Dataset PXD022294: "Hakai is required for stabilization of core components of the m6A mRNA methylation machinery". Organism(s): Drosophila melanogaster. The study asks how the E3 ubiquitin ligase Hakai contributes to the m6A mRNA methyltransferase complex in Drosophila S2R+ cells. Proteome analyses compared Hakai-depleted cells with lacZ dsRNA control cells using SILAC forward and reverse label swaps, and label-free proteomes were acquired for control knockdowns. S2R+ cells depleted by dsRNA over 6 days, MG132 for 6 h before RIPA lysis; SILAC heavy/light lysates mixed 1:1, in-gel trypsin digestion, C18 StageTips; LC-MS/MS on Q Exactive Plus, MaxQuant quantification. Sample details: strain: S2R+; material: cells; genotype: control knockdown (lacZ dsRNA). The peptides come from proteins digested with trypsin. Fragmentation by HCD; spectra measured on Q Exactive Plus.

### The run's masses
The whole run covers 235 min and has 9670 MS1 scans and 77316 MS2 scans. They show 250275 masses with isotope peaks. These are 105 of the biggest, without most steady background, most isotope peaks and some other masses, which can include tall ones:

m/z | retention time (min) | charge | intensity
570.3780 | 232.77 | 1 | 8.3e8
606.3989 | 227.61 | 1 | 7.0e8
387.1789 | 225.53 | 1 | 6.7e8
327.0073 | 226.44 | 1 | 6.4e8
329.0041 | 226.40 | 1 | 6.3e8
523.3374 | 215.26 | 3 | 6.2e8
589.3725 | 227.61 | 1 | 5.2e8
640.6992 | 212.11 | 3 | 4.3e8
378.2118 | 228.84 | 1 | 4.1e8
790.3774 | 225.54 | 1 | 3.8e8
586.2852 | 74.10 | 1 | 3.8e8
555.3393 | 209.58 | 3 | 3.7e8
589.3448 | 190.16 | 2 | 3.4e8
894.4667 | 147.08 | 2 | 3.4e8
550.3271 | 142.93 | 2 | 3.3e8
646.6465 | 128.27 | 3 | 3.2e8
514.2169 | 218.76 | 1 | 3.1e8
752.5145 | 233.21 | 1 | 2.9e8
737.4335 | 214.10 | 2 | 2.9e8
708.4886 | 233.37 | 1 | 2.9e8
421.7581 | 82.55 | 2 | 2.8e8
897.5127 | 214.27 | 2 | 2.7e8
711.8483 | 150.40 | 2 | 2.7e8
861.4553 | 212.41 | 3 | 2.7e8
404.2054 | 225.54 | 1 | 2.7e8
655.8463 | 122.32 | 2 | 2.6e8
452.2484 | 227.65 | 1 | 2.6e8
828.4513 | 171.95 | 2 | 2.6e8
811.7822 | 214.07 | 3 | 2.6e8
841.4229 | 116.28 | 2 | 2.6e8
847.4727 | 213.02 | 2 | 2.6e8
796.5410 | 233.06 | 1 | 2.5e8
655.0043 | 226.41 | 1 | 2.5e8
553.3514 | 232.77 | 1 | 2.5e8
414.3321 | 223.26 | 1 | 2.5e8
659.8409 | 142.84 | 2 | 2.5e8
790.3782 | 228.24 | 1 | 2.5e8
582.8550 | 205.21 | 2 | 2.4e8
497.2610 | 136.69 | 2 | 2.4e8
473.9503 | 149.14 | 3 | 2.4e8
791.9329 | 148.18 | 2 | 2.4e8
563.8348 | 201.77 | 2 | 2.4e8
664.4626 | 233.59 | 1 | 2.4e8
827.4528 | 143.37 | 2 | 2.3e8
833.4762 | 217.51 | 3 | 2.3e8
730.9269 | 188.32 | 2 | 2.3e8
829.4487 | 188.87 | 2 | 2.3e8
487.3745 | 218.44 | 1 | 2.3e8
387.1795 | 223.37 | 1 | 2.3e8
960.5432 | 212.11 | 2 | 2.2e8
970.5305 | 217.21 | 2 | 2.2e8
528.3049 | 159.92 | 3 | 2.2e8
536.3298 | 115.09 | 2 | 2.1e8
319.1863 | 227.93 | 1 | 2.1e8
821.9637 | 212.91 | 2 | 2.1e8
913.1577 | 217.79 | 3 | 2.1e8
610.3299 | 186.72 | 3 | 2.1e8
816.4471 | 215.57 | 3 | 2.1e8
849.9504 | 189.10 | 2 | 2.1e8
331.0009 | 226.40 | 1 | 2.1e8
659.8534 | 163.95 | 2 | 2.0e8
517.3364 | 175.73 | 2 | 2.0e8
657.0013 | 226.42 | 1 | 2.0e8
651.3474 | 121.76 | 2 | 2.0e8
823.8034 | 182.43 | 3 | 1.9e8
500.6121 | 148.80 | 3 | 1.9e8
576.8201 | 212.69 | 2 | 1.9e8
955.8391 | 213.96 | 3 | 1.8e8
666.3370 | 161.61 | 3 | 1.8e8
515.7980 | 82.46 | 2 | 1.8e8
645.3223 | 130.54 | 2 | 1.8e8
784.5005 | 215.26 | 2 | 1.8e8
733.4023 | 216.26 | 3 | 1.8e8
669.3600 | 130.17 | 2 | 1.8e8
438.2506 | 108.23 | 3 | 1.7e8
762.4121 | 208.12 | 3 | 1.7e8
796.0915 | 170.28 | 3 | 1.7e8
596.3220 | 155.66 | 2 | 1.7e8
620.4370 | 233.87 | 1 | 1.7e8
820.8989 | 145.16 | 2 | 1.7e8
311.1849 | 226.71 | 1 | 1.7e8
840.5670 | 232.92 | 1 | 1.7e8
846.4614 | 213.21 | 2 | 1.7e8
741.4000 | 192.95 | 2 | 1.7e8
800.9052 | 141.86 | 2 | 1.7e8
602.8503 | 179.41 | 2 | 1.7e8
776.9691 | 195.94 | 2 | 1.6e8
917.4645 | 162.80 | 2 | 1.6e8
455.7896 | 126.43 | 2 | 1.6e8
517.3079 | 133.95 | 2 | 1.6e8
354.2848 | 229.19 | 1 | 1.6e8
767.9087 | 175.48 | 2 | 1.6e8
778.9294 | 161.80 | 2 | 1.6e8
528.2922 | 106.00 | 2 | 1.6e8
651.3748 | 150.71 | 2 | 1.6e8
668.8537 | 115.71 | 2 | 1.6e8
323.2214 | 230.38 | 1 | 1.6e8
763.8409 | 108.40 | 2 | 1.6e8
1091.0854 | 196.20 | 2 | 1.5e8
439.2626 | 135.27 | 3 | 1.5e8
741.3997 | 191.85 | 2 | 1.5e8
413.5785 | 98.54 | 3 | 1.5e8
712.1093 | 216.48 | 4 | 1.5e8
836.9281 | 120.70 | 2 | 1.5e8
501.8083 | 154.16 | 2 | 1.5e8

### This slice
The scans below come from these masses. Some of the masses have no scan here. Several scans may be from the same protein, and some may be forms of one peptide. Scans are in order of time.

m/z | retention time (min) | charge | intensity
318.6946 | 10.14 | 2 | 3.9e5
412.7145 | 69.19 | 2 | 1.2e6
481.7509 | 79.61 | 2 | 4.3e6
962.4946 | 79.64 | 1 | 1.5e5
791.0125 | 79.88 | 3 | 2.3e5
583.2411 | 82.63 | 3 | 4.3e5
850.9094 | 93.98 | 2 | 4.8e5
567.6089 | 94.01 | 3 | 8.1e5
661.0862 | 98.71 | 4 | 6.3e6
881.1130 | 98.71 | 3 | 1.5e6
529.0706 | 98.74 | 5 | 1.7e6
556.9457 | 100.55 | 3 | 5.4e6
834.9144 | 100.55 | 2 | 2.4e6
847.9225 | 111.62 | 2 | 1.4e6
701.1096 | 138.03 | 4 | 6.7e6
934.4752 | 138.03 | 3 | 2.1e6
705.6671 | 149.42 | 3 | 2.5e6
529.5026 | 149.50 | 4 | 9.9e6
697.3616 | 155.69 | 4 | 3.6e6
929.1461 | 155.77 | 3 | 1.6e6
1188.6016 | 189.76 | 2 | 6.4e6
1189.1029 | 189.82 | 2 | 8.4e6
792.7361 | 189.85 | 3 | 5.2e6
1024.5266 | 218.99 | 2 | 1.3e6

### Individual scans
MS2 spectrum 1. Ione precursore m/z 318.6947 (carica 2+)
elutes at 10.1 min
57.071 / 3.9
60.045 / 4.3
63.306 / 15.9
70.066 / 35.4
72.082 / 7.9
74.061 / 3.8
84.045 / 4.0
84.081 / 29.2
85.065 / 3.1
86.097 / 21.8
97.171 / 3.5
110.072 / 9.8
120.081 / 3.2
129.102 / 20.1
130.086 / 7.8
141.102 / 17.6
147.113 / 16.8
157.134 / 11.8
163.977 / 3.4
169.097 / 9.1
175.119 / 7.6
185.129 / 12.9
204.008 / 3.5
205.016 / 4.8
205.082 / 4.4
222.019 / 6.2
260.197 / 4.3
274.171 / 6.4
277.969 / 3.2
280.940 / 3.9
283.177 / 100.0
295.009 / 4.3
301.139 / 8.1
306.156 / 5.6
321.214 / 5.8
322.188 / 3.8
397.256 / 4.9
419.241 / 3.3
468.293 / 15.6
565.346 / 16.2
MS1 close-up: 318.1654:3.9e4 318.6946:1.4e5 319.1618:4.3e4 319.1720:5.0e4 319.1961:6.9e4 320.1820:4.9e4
Interpretation: no peptide assigned

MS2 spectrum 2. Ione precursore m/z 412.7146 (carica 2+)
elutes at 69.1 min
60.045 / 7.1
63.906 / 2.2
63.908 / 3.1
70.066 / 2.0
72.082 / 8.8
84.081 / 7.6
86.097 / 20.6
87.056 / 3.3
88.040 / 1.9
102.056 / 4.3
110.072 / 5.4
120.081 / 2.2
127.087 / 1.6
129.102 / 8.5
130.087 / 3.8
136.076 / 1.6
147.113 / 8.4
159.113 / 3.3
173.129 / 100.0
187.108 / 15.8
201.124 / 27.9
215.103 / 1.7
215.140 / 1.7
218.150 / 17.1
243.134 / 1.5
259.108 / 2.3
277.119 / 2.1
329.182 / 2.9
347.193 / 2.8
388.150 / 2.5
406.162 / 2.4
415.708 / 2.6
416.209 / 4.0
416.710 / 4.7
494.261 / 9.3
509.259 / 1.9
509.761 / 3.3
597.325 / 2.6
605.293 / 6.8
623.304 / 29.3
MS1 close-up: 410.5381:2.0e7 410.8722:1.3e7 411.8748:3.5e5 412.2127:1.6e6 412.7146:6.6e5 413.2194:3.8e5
Interpretation: SLEFEAK isolated at M+1, almost certain
Source protein: TEP1-F (Tep4, M9PDR0)
Annotation: 173.129 is a(2), 623.304 is y(5), 201.124 is b(2), 86.097 is L/I immonium, 218.150 is y(2), 494.261 is y(4), 129.102 is y(1)-18, 147.113 is y(1), 84.081 is K-17 immonium, 60.045 is a(1), 605.293 is y(5)-18, 102.056 is E immonium, 130.087 is y(1)-17, 329.182 is y(3)-18, 347.193 is y(3), 388.150 is EFE-18 internal, 406.162 is EFE internal, 259.108 is EF-18 internal, 120.081 is F immonium, 277.119 is EF internal, 215.140 is LE-28 internal, 243.134 is LE internal

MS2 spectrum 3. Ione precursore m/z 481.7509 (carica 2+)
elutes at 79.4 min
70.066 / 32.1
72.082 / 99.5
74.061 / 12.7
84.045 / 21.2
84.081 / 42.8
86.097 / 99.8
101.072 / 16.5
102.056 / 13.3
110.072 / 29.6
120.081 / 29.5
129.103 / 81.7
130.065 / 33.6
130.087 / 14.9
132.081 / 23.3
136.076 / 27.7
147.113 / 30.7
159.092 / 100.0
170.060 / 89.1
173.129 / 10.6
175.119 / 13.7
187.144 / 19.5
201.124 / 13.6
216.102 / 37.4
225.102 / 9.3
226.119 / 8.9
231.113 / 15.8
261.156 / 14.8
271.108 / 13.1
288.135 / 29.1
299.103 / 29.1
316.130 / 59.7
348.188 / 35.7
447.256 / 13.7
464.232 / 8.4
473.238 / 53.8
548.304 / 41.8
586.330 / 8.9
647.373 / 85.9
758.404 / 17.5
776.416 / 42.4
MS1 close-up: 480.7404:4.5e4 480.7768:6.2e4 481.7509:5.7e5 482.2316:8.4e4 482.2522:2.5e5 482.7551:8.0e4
Interpretation: WEVTVSNK, almost certain
Source protein: TEP1-F (Tep4, M9PDR0)
Annotation: 159.092 is W immonium, 72.082 is V immonium, 647.373 is y(6), 129.103 is y(1)-18, 316.130 is b(2), 473.238 is prec-17(2+), 84.081 is K-17 immonium, 776.416 is y(7), 548.304 is y(5), 348.188 is y(3), 147.113 is y(1), 288.135 is a(2), 84.045 is E-18 immonium, 758.404 is y(7)-18, 130.087 is y(1)-17, 261.156 is y(2), 447.256 is y(4), 201.124 is VT internal, 102.056 is E immonium, 74.061 is T immonium, 173.129 is VT-28 internal

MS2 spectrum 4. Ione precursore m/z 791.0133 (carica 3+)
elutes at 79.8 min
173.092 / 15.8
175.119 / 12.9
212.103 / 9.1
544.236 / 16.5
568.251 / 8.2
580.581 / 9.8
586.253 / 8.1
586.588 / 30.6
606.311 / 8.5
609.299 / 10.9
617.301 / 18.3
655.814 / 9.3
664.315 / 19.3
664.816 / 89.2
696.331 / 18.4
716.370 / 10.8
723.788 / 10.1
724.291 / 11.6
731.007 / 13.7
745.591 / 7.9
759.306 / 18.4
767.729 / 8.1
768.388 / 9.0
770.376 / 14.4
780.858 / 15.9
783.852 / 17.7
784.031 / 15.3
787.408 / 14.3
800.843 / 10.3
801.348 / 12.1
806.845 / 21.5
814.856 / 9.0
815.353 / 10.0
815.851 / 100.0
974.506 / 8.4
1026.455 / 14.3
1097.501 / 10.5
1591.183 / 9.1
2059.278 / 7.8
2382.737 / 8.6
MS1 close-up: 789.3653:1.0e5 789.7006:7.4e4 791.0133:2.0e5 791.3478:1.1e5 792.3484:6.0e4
Interpretation: unassigned

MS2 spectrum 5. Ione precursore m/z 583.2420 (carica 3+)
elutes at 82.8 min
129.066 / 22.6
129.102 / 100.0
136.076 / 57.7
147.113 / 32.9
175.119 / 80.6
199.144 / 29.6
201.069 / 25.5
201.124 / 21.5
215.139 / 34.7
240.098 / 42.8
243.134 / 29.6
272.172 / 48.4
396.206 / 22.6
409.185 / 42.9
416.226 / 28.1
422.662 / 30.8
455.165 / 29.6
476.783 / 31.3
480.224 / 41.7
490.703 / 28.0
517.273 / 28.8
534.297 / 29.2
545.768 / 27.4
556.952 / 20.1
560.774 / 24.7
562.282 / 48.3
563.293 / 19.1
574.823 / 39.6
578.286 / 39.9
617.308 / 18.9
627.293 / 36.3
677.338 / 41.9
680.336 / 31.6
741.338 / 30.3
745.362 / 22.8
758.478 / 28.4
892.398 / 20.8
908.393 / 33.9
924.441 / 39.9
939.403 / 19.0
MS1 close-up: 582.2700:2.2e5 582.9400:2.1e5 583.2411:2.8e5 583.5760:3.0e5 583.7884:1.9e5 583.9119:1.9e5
Interpretation: unassigned

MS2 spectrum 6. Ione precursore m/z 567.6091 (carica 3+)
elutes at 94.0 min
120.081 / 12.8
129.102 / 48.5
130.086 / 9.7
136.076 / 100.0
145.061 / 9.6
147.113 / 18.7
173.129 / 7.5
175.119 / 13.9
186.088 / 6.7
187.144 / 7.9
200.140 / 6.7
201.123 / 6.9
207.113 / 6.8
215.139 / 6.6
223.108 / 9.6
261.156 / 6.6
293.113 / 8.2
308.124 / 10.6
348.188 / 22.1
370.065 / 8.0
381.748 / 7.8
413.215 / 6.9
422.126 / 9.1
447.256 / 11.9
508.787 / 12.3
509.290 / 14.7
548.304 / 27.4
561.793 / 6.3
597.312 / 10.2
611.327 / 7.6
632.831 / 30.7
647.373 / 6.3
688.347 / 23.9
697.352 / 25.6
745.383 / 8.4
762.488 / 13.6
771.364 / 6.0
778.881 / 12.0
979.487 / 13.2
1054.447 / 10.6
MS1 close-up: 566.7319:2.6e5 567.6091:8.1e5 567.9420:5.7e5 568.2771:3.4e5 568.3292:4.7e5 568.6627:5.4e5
Compared with scan 3, the neutral mass is about 738.32 Da heavier. The peaks in common include that scan's y(1), y(2), y(3), y(4), y(5) and y(6). Shifted by that mass: that scan's b(2) to 1054.447 (b(9) here).
Interpretation: SGYEAAKW[Dioxidation]EVTVSNK, highly likely
Source protein: TEP1-F (Tep4, M9PDR0)
Annotation: 136.076 is Y immonium, 129.102 is y(1)-18, 632.831 is y(11)(2+), 548.304 is y(5), 697.352 is y(12)(2+), 688.347 is y(12)-18(2+), 348.188 is y(3), 147.113 is y(1), 778.881 is y(13)(2+), 447.256 is y(4), 308.124 is b(3), 1054.447 is b(9), 597.312 is y(10)(2+), 130.086 is y(1)-17, 145.061 is b(2), 293.113 is YE internal, 173.129 is VT-28 internal, 201.123 is VT internal, 200.140 is AK internal, 261.156 is y(2), 647.373 is y(6), 561.793 is y(9)(2+)

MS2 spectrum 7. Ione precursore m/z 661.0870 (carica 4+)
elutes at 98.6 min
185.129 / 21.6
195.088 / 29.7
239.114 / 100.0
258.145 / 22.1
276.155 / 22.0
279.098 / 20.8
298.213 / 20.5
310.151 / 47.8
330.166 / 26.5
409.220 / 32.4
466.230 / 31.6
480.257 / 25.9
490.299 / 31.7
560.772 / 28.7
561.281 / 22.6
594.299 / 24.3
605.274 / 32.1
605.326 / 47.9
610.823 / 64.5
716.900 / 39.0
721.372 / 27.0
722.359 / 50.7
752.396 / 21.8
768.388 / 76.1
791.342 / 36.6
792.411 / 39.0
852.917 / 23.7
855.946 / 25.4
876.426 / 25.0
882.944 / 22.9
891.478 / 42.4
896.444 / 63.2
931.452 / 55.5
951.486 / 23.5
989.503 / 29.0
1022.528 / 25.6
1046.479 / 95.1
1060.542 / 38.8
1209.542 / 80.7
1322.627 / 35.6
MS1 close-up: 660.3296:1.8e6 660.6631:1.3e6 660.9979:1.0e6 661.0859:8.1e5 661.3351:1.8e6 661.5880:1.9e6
Interpretation: THAVANQKPSSVVLYDYYDTNKK, almost certain
Source protein: TEP1-F (Tep4, M9PDR0)
Annotation: 239.114 is b(2), 1046.479 is y(8), 1209.542 is y(9), 768.388 is y(6), 610.823 is b(12)(2+), 896.444 is y(15)(2+), 931.452 is y(7), 722.359 is b(7), 605.326 is y(5), 310.151 is b(3), 716.900 is b(14)(2+), 1322.627 is y(10), 409.220 is b(4), 605.274 is y(9)(2+), 490.299 is y(4), 466.230 is y(7)(2+), 480.257 is b(5), 855.946 is b(16)(2+), 594.299 is b(6), 951.486 is y(16)-18(2+), 279.098 is YD internal
Another precursor seems to contribute: SQFERDLLAKEEGAEEK (3+), giving 276.155 is y(2), 791.342 is y(7), 876.426 is b(7), 989.503 is b(8), 1060.542 is b(9)

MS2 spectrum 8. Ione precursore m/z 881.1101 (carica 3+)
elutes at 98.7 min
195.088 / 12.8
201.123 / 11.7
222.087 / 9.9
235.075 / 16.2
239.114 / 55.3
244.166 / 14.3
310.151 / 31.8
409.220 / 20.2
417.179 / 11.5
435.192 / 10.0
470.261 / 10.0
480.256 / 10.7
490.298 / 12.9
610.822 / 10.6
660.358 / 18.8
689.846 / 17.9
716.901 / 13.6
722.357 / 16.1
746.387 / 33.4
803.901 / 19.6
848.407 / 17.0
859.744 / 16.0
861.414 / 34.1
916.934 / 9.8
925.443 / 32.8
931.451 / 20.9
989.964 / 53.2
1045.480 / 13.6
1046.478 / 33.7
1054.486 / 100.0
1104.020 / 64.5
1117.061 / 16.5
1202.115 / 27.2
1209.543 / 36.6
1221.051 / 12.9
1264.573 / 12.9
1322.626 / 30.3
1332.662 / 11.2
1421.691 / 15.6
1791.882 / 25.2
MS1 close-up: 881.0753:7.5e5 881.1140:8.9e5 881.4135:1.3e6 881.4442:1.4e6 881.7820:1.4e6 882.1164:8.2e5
Same neutral mass as scan 7, in a different charge state and at about the same time. The peaks in common include that scan's b(7), b(12)(2+), b(14)(2+), y(4), y(7), y(8), y(9) and y(10).
Interpretation: THAVANQKPSSVVLYDYYDTNKK, almost certain
Source protein: TEP1-F (Tep4, M9PDR0)
Annotation: 239.114 is b(2), 1209.543 is y(9), 1046.478 is y(8), 310.151 is b(3), 1322.626 is y(10), 1202.115 is y(21)(2+), 1791.882 is y(15), 931.451 is y(7), 409.220 is b(4), 660.358 is b(13)(2+), 1117.061 is y(19)(2+), 722.357 is b(7), 1421.691 is y(11), 716.901 is b(14)(2+), 490.298 is y(4), 480.256 is b(5), 610.822 is b(12)(2+), 470.261 is PSSVV internal

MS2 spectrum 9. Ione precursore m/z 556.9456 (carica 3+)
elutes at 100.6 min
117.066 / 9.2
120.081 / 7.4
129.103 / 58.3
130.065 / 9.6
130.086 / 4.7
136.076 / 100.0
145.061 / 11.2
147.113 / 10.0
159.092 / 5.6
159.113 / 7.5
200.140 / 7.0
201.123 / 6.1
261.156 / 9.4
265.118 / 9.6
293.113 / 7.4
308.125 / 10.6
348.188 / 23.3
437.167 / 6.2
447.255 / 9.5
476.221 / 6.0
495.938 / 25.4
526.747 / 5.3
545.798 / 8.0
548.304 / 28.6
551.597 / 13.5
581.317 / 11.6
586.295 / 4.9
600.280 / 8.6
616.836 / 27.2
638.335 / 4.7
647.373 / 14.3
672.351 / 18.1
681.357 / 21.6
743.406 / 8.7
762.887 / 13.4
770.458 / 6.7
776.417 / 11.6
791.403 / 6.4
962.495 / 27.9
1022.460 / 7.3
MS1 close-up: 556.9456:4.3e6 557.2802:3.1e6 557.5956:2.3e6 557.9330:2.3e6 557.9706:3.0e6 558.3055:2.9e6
Relative to scan 6, this peptide measures about 31.99 Da lighter. Recurring here: scan 6's b(2), b(3), y(1), y(2), y(3), y(4), y(5) and y(6). Shifted by that mass, divided by the ion's charge: that scan's b(9) to 1022.460, y(9)(2+) to 545.798, y(10)(2+) to 581.317, y(11)(2+) to 616.836, y(12)(2+) to 681.357.
Interpretation: SGYEAAKWEVTVSNK, almost certain
Source protein: TEP1-F (Tep4, M9PDR0)
Annotation: 136.076 is Y immonium, 129.103 is y(1)-18, 548.304 is y(5), 962.495 is y(8), 616.836 is y(11)(2+), 348.188 is y(3), 681.357 is y(12)(2+), 672.351 is y(12)-18(2+), 647.373 is y(6), 762.887 is y(13)(2+), 581.317 is y(10)(2+), 776.417 is y(7), 145.061 is b(2), 308.125 is b(3), 147.113 is y(1), 265.118 is YE-28 internal, 447.255 is y(4), 261.156 is y(2), 117.066 is a(2), 545.798 is y(9)(2+), 293.113 is YE internal, 1022.460 is b(9), 200.140 is AK internal, 791.403 is y(14)(2+), 437.167 is b(4), 201.123 is VT internal, 159.092 is W immonium, 130.086 is y(1)-17

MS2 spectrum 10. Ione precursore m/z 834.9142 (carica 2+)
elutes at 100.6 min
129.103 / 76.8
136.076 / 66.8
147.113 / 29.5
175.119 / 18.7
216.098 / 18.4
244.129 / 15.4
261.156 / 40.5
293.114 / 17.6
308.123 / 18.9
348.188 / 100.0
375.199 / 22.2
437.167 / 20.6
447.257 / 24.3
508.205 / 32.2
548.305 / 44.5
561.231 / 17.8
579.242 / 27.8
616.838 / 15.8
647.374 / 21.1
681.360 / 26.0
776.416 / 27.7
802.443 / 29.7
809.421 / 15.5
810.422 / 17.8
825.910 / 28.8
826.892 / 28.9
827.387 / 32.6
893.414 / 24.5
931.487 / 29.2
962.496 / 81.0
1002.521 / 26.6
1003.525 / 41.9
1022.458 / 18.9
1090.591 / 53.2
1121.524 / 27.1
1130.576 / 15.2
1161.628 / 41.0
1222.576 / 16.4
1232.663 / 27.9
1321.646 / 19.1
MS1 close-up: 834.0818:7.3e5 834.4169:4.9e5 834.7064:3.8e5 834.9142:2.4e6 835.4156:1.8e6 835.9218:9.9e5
The same neutral mass as scan 9, in a different charge state and at about the same time. Shared peaks include scan 9's y(3), y(4), y(5), y(6), y(7), y(8), y(11)(2+) and y(12)(2+).
Interpretation: SGYEAAKWEVTVSNK, almost certain
Source protein: TEP1-F (Tep4, M9PDR0)
Annotation: 348.188 is y(3), 962.496 is y(8), 129.103 is y(1)-18, 136.076 is Y immonium, 1090.591 is y(9), 548.305 is y(5), 1161.628 is y(10), 261.156 is y(2), 508.205 is b(5), 147.113 is y(1), 825.910 is prec-18(2+), 1232.663 is y(11), 579.242 is b(6), 776.416 is y(7), 1121.524 is b(10), 681.360 is y(12)(2+), 893.414 is b(8), 447.257 is y(4), 647.374 is y(6), 437.167 is b(4), 1321.646 is b(12), 1022.458 is b(9), 308.123 is b(3), 561.231 is b(6)-18, 293.114 is YE internal, 1222.576 is b(11), 616.838 is y(11)(2+), 244.129 is y(2)-17

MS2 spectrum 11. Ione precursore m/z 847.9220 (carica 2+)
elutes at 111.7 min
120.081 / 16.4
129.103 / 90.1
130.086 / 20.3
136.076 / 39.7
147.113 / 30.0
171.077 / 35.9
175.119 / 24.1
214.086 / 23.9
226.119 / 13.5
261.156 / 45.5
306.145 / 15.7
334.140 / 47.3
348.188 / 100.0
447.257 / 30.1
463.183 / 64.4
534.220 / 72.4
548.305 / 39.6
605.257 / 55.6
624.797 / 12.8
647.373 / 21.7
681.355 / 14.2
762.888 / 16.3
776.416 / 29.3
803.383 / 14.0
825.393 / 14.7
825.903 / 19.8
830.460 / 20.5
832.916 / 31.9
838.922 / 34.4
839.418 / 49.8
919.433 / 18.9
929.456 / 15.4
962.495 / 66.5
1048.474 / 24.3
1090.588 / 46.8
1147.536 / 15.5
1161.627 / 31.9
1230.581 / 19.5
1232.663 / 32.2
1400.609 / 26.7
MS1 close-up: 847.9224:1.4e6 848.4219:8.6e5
Relative to scan 9, the neutral mass is about 26.01 Da heavier. Shared peaks include scan 9's y(3), y(4), y(5), y(6), y(7), y(8), y(12)(2+) and y(13)(2+). Moved by the same mass: that scan's b(2) to 171.077, b(3) to 334.140, b(4) to 463.183, b(9) to 1048.474.
Interpretation: [Delta:H(2)C(2)]-SGYEAAKWEVTVSNK, highly likely
Source protein: TEP1-F (Tep4, M9PDR0)
Annotation: 348.188 is y(3), 129.103 is y(1)-18, 534.220 is b(5), 962.495 is y(8), 463.183 is b(4), 605.257 is b(6), 839.418 is prec-17(2+), 334.140 is b(3), 1090.588 is y(9), 261.156 is y(2), 136.076 is Y immonium, 548.305 is y(5), 171.077 is b(2), 838.922 is prec-18(2+), 1232.663 is y(11), 1161.627 is y(10), 447.257 is y(4), 147.113 is y(1), 776.416 is y(7), 1048.474 is b(9), 647.373 is y(6), 130.086 is y(1)-17, 1230.581 is b(11)-18, 919.433 is b(8), 762.888 is y(13)(2+), 306.145 is a(3), 1147.536 is b(10), 681.355 is y(12)(2+), 624.797 is b(11)(2+)

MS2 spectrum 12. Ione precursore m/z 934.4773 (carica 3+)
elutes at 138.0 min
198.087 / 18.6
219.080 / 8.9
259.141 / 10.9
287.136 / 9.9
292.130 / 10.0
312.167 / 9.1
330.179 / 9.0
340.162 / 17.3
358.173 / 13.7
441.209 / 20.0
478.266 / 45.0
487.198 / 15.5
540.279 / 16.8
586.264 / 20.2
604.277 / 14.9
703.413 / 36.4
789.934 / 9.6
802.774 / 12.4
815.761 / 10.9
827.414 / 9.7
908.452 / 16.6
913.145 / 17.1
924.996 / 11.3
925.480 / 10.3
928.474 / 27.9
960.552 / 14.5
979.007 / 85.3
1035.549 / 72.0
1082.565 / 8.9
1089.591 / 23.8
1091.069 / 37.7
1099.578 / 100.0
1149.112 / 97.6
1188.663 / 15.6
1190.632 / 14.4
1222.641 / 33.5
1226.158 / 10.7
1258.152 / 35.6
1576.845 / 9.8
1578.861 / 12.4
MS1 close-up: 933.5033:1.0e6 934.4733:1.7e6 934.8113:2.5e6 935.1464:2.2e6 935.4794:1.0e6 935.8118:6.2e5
Interpretation: GTGAAM[Oxidation]VQISYQYNLVEKEPKPSFK, almost certain
Source protein: TEP1-F (Tep4, M9PDR0)
Annotation: 1099.578 is y(18)(2+), 1149.112 is y(19)(2+), 979.007 is y(16)(2+), 1035.549 is y(17)(2+), 478.266 is y(4), 1091.069 is y(18)-17(2+), 703.413 is y(6), 1258.152 is y(21)(2+), 1222.641 is y(20)(2+), 928.474 is prec-18(3+), 1089.591 is y(9), 586.264 is b(7)-18, 441.209 is b(6)-64, 198.087 is b(3)-18, 340.162 is b(5)-18, 913.145 is prec-64(3+), 540.279 is b(7)-64, 1188.663 is y(10), 487.198 is b(6)-18, 604.277 is b(7), 960.552 is y(8), 1190.632 is y(20)-64(2+), 358.173 is b(5), 1578.861 is y(13), 259.141 is a(4), 1226.158 is y(21)-64(2+), 292.130 is YQ internal, 287.136 is b(4), 827.414 is b(9)-18, 789.934 is y(13)(2+), 330.179 is a(5), 219.080 is AM[Oxidation] internal

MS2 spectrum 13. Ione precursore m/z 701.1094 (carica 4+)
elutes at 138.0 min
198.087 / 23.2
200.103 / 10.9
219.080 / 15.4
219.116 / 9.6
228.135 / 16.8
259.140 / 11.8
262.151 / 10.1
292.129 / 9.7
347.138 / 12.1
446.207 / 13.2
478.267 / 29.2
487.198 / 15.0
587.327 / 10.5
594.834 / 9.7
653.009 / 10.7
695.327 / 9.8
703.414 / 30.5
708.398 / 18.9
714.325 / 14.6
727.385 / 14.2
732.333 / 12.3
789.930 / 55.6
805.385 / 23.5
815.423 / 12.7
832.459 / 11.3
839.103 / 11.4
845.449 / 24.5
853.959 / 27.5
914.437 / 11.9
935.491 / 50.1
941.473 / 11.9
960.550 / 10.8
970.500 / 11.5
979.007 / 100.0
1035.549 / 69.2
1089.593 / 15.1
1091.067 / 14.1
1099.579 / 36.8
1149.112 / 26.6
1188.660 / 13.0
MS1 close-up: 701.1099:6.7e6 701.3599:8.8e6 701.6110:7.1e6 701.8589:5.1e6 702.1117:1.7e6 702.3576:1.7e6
Same neutral mass as scan 12, at another charge and at about the same time. Shared peaks include that scan's y(8), y(9), y(10), y(13)(2+), y(16)(2+), y(17)(2+), y(18)(2+) and y(19)(2+).
Interpretation: GTGAAM[Oxidation]VQISYQYNLVEKEPKPSFK, almost certain
Source protein: TEP1-F (Tep4, M9PDR0)
Annotation: 979.007 is y(16)(2+), 1035.549 is y(17)(2+), 789.930 is y(13)(2+), 935.491 is y(15)(2+), 1099.579 is y(18)(2+), 703.414 is y(6), 478.267 is y(4), 853.959 is y(14)(2+), 1149.112 is y(19)(2+), 845.449 is y(14)-17(2+), 198.087 is b(3)-18, 708.398 is y(12)(2+), 228.135 is VQ internal, 219.080 is AM[Oxidation] internal, 1089.593 is y(9), 487.198 is b(6)-18, 714.325 is b(8)-18, 1091.067 is y(18)-17(2+), 446.207 is AM[Oxidation]VQ internal, 1188.660 is y(10), 815.423 is y(20)(3+), 732.333 is b(8), 347.138 is GAAM[Oxidation] internal, 914.437 is b(10)-18, 970.500 is y(16)-17(2+), 839.103 is y(21)(3+), 832.459 is y(7), 200.103 is GAA internal, 960.550 is y(8), 653.009 is y(16)(3+), 594.834 is y(10)(2+), 292.129 is YQ internal

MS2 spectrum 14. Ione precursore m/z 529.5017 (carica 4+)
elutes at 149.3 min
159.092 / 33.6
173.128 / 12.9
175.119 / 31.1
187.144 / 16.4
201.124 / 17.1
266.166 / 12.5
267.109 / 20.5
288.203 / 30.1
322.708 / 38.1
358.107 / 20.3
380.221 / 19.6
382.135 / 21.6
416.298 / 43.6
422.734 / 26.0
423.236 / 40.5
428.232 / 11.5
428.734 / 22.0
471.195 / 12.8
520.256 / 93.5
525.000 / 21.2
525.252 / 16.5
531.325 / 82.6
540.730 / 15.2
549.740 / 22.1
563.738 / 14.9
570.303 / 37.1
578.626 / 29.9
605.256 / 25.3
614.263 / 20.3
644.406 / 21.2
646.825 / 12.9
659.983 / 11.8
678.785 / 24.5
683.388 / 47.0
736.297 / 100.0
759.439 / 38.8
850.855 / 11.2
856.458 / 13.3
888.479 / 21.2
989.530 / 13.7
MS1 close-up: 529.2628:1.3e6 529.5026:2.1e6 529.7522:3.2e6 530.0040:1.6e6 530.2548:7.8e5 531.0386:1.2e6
Interpretation: HEDDRTWWTEDLDKLR, almost certain
Source protein: TEP1-F (Tep4, M9PDR0)
Annotation: 736.297 is b(11)(2+), 531.325 is y(4), 416.298 is y(3), 759.439 is y(6), 322.708 is y(5)(2+), 159.092 is W immonium, 175.119 is y(1), 288.203 is y(2), 578.626 is y(13)(3+), 605.256 is b(9)-18(2+), 678.785 is b(10)(2+), 382.135 is b(3), 644.406 is y(5), 888.479 is y(7), 525.000 is prec-18(4+), 267.109 is b(2), 614.263 is b(9)(2+), 380.221 is y(6)(2+), 525.252 is prec-17(4+), 563.738 is b(8)(2+), 989.530 is y(8), 266.166 is y(4)(2+), 659.983 is y(15)(3+)

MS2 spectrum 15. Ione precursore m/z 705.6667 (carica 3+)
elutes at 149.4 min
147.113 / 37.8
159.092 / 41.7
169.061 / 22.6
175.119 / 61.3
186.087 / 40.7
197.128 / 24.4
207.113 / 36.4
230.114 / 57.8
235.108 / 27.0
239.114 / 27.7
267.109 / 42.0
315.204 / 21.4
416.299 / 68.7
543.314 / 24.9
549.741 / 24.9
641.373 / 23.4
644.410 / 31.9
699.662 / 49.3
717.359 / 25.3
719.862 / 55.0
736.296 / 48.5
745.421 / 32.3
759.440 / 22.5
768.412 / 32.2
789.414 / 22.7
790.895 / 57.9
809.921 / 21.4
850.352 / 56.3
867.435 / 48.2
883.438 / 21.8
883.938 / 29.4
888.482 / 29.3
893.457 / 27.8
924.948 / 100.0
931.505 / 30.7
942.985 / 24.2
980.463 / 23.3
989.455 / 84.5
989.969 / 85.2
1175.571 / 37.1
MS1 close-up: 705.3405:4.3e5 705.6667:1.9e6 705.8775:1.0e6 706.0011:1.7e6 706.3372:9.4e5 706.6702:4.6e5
The same neutral mass as scan 14, at another charge and at about the same time. Recurring here: that scan's b(2), b(11)(2+), y(1), y(3), y(5), y(6) and y(7).
Interpretation: HEDDRTWWTEDLDKLR, almost certain
Source protein: TEP1-F (Tep4, M9PDR0)
Annotation: 924.948 is y(14)(2+), 416.299 is y(3), 175.119 is y(1), 850.352 is b(13)(2+), 699.662 is prec-18(3+), 736.296 is b(11)(2+), 867.435 is y(13)(2+), 267.109 is b(2), 159.092 is W immonium, 644.410 is y(5), 888.482 is y(7), 239.114 is a(2), 980.463 is y(15)-18(2+), 759.440 is y(6), 809.921 is y(12)(2+)

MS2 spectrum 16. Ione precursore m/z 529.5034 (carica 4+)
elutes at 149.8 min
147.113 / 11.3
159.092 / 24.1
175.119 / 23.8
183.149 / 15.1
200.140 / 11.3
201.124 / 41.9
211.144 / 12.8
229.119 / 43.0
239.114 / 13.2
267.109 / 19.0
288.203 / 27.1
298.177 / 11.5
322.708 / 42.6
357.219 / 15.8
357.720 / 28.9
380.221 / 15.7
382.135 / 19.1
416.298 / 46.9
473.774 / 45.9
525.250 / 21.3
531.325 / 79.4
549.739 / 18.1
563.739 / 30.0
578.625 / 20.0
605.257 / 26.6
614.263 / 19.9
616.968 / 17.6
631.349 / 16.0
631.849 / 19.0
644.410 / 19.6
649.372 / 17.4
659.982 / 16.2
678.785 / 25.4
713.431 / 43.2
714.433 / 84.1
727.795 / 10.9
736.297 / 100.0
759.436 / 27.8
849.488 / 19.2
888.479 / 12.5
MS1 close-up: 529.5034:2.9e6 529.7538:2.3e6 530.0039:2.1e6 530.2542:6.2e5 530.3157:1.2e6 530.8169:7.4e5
Same neutral mass as scan 15, in a different charge state and at about the same time. Recurring here: that scan's b(2), b(11)(2+), y(1), y(3), y(5), y(6) and y(7).
Interpretation: HEDDRTWWTEDLDKLR, almost certain
Source protein: TEP1-F (Tep4, M9PDR0)
Annotation: 736.297 is b(11)(2+), 531.325 is y(4), 416.298 is y(3), 229.119 is DL internal, 322.708 is y(5)(2+), 201.124 is DL-28 internal, 563.739 is b(8)(2+), 759.436 is y(6), 288.203 is y(2), 605.257 is b(9)-18(2+), 678.785 is b(10)(2+), 159.092 is W immonium, 175.119 is y(1), 525.250 is prec-17(4+), 578.625 is y(13)(3+), 614.263 is b(9)(2+), 644.410 is y(5), 382.135 is b(3), 267.109 is b(2), 616.968 is y(14)(3+), 659.982 is y(15)(3+), 380.221 is y(6)(2+), 239.114 is a(2), 888.479 is y(7), 200.140 is y(3)-17(2+)

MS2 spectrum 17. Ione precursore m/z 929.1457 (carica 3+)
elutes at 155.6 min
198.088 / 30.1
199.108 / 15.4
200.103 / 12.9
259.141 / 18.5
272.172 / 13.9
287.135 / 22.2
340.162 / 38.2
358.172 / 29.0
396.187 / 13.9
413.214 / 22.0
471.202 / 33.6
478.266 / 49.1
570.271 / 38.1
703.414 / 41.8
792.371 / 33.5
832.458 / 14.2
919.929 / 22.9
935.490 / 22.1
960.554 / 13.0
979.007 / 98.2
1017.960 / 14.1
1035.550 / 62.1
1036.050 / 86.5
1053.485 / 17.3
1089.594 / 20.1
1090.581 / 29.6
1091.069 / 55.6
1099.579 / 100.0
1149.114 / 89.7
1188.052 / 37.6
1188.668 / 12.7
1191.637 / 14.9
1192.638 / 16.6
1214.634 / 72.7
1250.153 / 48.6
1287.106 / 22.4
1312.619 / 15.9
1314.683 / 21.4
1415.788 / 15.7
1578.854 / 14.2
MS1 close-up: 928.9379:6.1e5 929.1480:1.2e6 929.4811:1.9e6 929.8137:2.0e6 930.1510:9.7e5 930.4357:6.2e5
Against scan 13, the neutral mass is about 15.99 Da lighter. The peaks in common include scan 13's y(8), y(9), y(10), y(15)(2+), y(16)(2+), y(17)(2+), y(18)(2+) and y(19)(2+).
Interpretation: GTGAAMVQISYQYNLVEKEPKPSFK, almost certain
Source protein: TEP1-F (Tep4, M9PDR0)
Annotation: 1099.579 is y(18)(2+), 979.007 is y(16)(2+), 1149.114 is y(19)(2+), 1036.050 is y(17)(2+) 13C, 1214.634 is y(20)(2+), 1035.550 is y(17)(2+), 1091.069 is y(18)-17(2+), 478.266 is y(4), 1250.153 is y(21)(2+), 703.414 is y(6), 340.162 is b(5)-18, 570.271 is b(7)-18, 471.202 is b(6)-18, 198.088 is b(3)-18, 1090.581 is y(18)-18(2+), 358.172 is b(5), 287.135 is b(4), 935.490 is y(15)(2+), 1089.594 is y(9), 259.141 is a(4), 1415.788 is y(12), 832.458 is y(7), 1578.854 is y(13), 960.554 is y(8), 200.103 is GAA internal, 1188.668 is y(10)

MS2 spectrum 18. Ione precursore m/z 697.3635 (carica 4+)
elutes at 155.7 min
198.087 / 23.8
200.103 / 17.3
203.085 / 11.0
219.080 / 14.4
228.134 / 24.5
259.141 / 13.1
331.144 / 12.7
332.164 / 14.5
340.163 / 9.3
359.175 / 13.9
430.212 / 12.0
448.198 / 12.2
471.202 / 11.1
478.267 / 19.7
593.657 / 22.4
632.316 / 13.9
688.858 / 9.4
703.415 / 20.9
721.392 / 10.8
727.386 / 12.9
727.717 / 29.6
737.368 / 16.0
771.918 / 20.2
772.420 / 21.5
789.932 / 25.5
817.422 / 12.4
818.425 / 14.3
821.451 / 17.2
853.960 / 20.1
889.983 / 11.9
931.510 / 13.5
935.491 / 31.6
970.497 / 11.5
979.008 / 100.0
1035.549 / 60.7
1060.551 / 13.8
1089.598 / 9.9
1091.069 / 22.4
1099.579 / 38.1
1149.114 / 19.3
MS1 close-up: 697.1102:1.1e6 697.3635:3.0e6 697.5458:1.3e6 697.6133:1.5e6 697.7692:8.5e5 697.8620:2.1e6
Interpretation: GTGAAMVQISYQYNLVEKEPKPSFK isolated at M+1, highly likely
Source protein: TEP1-F (Tep4, M9PDR0)
Annotation: 979.008 is y(16)(2+), 1035.549 is y(17)(2+), 1099.579 is y(18)(2+), 935.491 is y(15)(2+), 789.932 is y(13)(2+), 228.134 is VQ internal, 198.087 is b(3)-18, 1091.069 is y(18)-17(2+), 703.415 is y(6), 853.960 is y(14)(2+), 478.267 is y(4), 1149.114 is y(19)(2+), 200.103 is GAA internal, 359.175 is MVQ internal, 331.144 is GAAM internal, 430.212 is AMVQ internal, 970.497 is y(16)-17(2+), 471.202 is b(6)-18, 203.085 is AM internal, 1089.598 is y(9), 340.163 is b(5)-18

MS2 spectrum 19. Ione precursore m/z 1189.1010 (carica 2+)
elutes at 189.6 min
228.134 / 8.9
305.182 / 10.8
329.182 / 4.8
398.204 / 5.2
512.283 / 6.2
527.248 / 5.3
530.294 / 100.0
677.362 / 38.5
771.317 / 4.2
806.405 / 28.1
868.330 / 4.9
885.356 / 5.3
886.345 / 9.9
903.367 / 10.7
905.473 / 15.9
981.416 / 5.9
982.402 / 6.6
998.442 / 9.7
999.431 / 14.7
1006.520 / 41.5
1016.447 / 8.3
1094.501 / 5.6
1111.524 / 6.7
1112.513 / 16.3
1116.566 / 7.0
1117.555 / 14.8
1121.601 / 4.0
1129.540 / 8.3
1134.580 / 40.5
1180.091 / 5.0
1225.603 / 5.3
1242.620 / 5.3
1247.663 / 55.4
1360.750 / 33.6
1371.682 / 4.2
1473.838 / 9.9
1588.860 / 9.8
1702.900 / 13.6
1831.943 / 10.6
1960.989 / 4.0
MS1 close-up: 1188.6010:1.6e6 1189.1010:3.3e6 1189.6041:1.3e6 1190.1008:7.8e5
Interpretation: LNTSEENDLLLQTVEFPQGTK isolated at M+1, almost certain
Source protein: TEP1-F (Tep4, M9PDR0)
Annotation: 530.294 is y(5), 1247.663 is y(11), 1006.520 is y(9), 1134.580 is y(10), 677.362 is y(6), 1360.750 is y(12), 806.405 is y(7), 1112.513 is b(10)-17, 905.473 is y(8), 1117.555 is y(10)-17, 999.431 is b(9)-17, 1702.900 is y(15), 305.182 is y(3), 903.367 is b(8), 1831.943 is y(16), 886.345 is b(8)-17, 1473.838 is y(13), 1588.860 is y(14), 998.442 is b(9)-18, 228.134 is b(2), 1129.540 is b(10), 1016.447 is b(9), 1116.566 is y(10)-18, 1111.524 is b(10)-18, 512.283 is y(5)-18, 885.356 is b(8)-18, 1242.620 is b(11), 1225.603 is b(11)-17, 527.248 is b(5)-18, 398.204 is b(4)-18, 1180.091 is prec-17(2+), 329.182 is b(3), 771.317 is b(7)-17, 1960.989 is y(17)

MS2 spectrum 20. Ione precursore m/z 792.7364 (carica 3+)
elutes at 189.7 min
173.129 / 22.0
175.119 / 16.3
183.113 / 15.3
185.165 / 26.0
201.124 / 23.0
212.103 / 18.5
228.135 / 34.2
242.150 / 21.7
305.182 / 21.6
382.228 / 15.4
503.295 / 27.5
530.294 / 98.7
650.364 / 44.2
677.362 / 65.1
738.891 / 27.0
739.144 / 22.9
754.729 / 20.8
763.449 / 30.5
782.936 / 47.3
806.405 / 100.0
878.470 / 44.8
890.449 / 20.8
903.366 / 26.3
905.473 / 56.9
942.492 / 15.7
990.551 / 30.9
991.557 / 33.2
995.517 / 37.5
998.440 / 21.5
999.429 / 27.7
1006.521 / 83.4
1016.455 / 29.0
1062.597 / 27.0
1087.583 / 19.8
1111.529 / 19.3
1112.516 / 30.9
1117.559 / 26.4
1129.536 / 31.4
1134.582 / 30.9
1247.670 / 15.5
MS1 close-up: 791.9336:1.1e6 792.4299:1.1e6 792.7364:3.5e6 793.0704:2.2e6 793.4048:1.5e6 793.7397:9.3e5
Interpretation: LNTSEENDLLLQTVEFPQGTK, almost certain
Source protein: TEP1-F (Tep4, M9PDR0)
Annotation: 806.405 is y(7), 530.294 is y(5), 1006.521 is y(9), 677.362 is y(6), 905.473 is y(8), 228.135 is b(2), 1129.536 is b(10), 1112.516 is b(10)-17, 1134.582 is y(10), 1016.455 is b(9), 999.429 is b(9)-17, 1117.559 is y(10)-17, 903.366 is b(8), 201.124 is TV internal, 173.129 is TV-28 internal, 242.150 is LQ internal, 305.182 is y(3), 998.440 is b(9)-18, 1111.529 is b(10)-18, 1247.670 is y(11), 183.113 is TV-18 internal

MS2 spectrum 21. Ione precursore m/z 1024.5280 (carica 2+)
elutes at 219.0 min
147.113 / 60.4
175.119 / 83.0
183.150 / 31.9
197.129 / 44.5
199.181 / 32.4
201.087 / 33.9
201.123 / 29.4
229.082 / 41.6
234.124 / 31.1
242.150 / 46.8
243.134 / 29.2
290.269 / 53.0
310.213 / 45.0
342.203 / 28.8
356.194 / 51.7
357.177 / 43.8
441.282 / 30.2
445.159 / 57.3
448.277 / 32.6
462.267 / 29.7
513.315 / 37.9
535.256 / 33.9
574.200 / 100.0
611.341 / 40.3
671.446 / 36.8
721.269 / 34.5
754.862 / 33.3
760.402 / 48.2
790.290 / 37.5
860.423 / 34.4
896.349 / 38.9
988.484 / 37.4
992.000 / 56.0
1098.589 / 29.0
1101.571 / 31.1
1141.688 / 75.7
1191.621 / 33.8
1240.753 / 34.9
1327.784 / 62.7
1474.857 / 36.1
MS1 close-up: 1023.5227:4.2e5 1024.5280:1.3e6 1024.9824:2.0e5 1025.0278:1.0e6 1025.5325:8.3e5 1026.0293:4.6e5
Interpretation: unassigned

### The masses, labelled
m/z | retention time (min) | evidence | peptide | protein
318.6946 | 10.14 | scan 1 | not assigned | -
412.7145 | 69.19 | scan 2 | SLEFEAK isolated at M+1 | Tep4
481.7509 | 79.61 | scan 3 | WEVTVSNK | Tep4
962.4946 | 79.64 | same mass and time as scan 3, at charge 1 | WEVTVSNK | Tep4
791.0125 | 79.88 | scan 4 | not assigned | -
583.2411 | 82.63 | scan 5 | not assigned | -
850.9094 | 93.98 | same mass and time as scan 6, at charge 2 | SGYEAAKW[Dioxidation]EVTVSNK | Tep4
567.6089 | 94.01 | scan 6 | SGYEAAKW[Dioxidation]EVTVSNK | Tep4
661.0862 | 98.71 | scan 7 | THAVANQKPSSVVLYDYYDTNKK | Tep4
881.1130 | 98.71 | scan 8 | THAVANQKPSSVVLYDYYDTNKK | Tep4
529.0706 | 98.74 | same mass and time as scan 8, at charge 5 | THAVANQKPSSVVLYDYYDTNKK | Tep4
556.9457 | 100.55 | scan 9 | SGYEAAKWEVTVSNK | Tep4
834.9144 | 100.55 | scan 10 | SGYEAAKWEVTVSNK | Tep4
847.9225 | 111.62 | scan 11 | [Delta:H(2)C(2)]-SGYEAAKWEVTVSNK | Tep4
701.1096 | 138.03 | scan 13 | GTGAAM[Oxidation]VQISYQYNLVEKEPKPSFK | Tep4
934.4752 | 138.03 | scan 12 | GTGAAM[Oxidation]VQISYQYNLVEKEPKPSFK | Tep4
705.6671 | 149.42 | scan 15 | HEDDRTWWTEDLDKLR | Tep4
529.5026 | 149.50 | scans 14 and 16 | HEDDRTWWTEDLDKLR | Tep4
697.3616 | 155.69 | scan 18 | GTGAAMVQISYQYNLVEKEPKPSFK isolated at M+1 | Tep4
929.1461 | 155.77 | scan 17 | GTGAAMVQISYQYNLVEKEPKPSFK | Tep4
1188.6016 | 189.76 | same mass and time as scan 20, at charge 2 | LNTSEENDLLLQTVEFPQGTK | Tep4
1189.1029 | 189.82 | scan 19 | LNTSEENDLLLQTVEFPQGTK isolated at M+1 | Tep4
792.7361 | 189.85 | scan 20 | LNTSEENDLLLQTVEFPQGTK | Tep4
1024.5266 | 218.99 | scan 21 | not assigned | -

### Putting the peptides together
- Scans 2, 3, 6, 7, 8, 9, 10, 11, 12, 13, 14, 15, 16, 17, 18, 19 and 20: 7 peptides of TEP1-F (Tep4, M9PDR0). These scans cover residues 1193-1208, 1283-1297, 1306-1358 and 1452-1474 of its 1498 residues.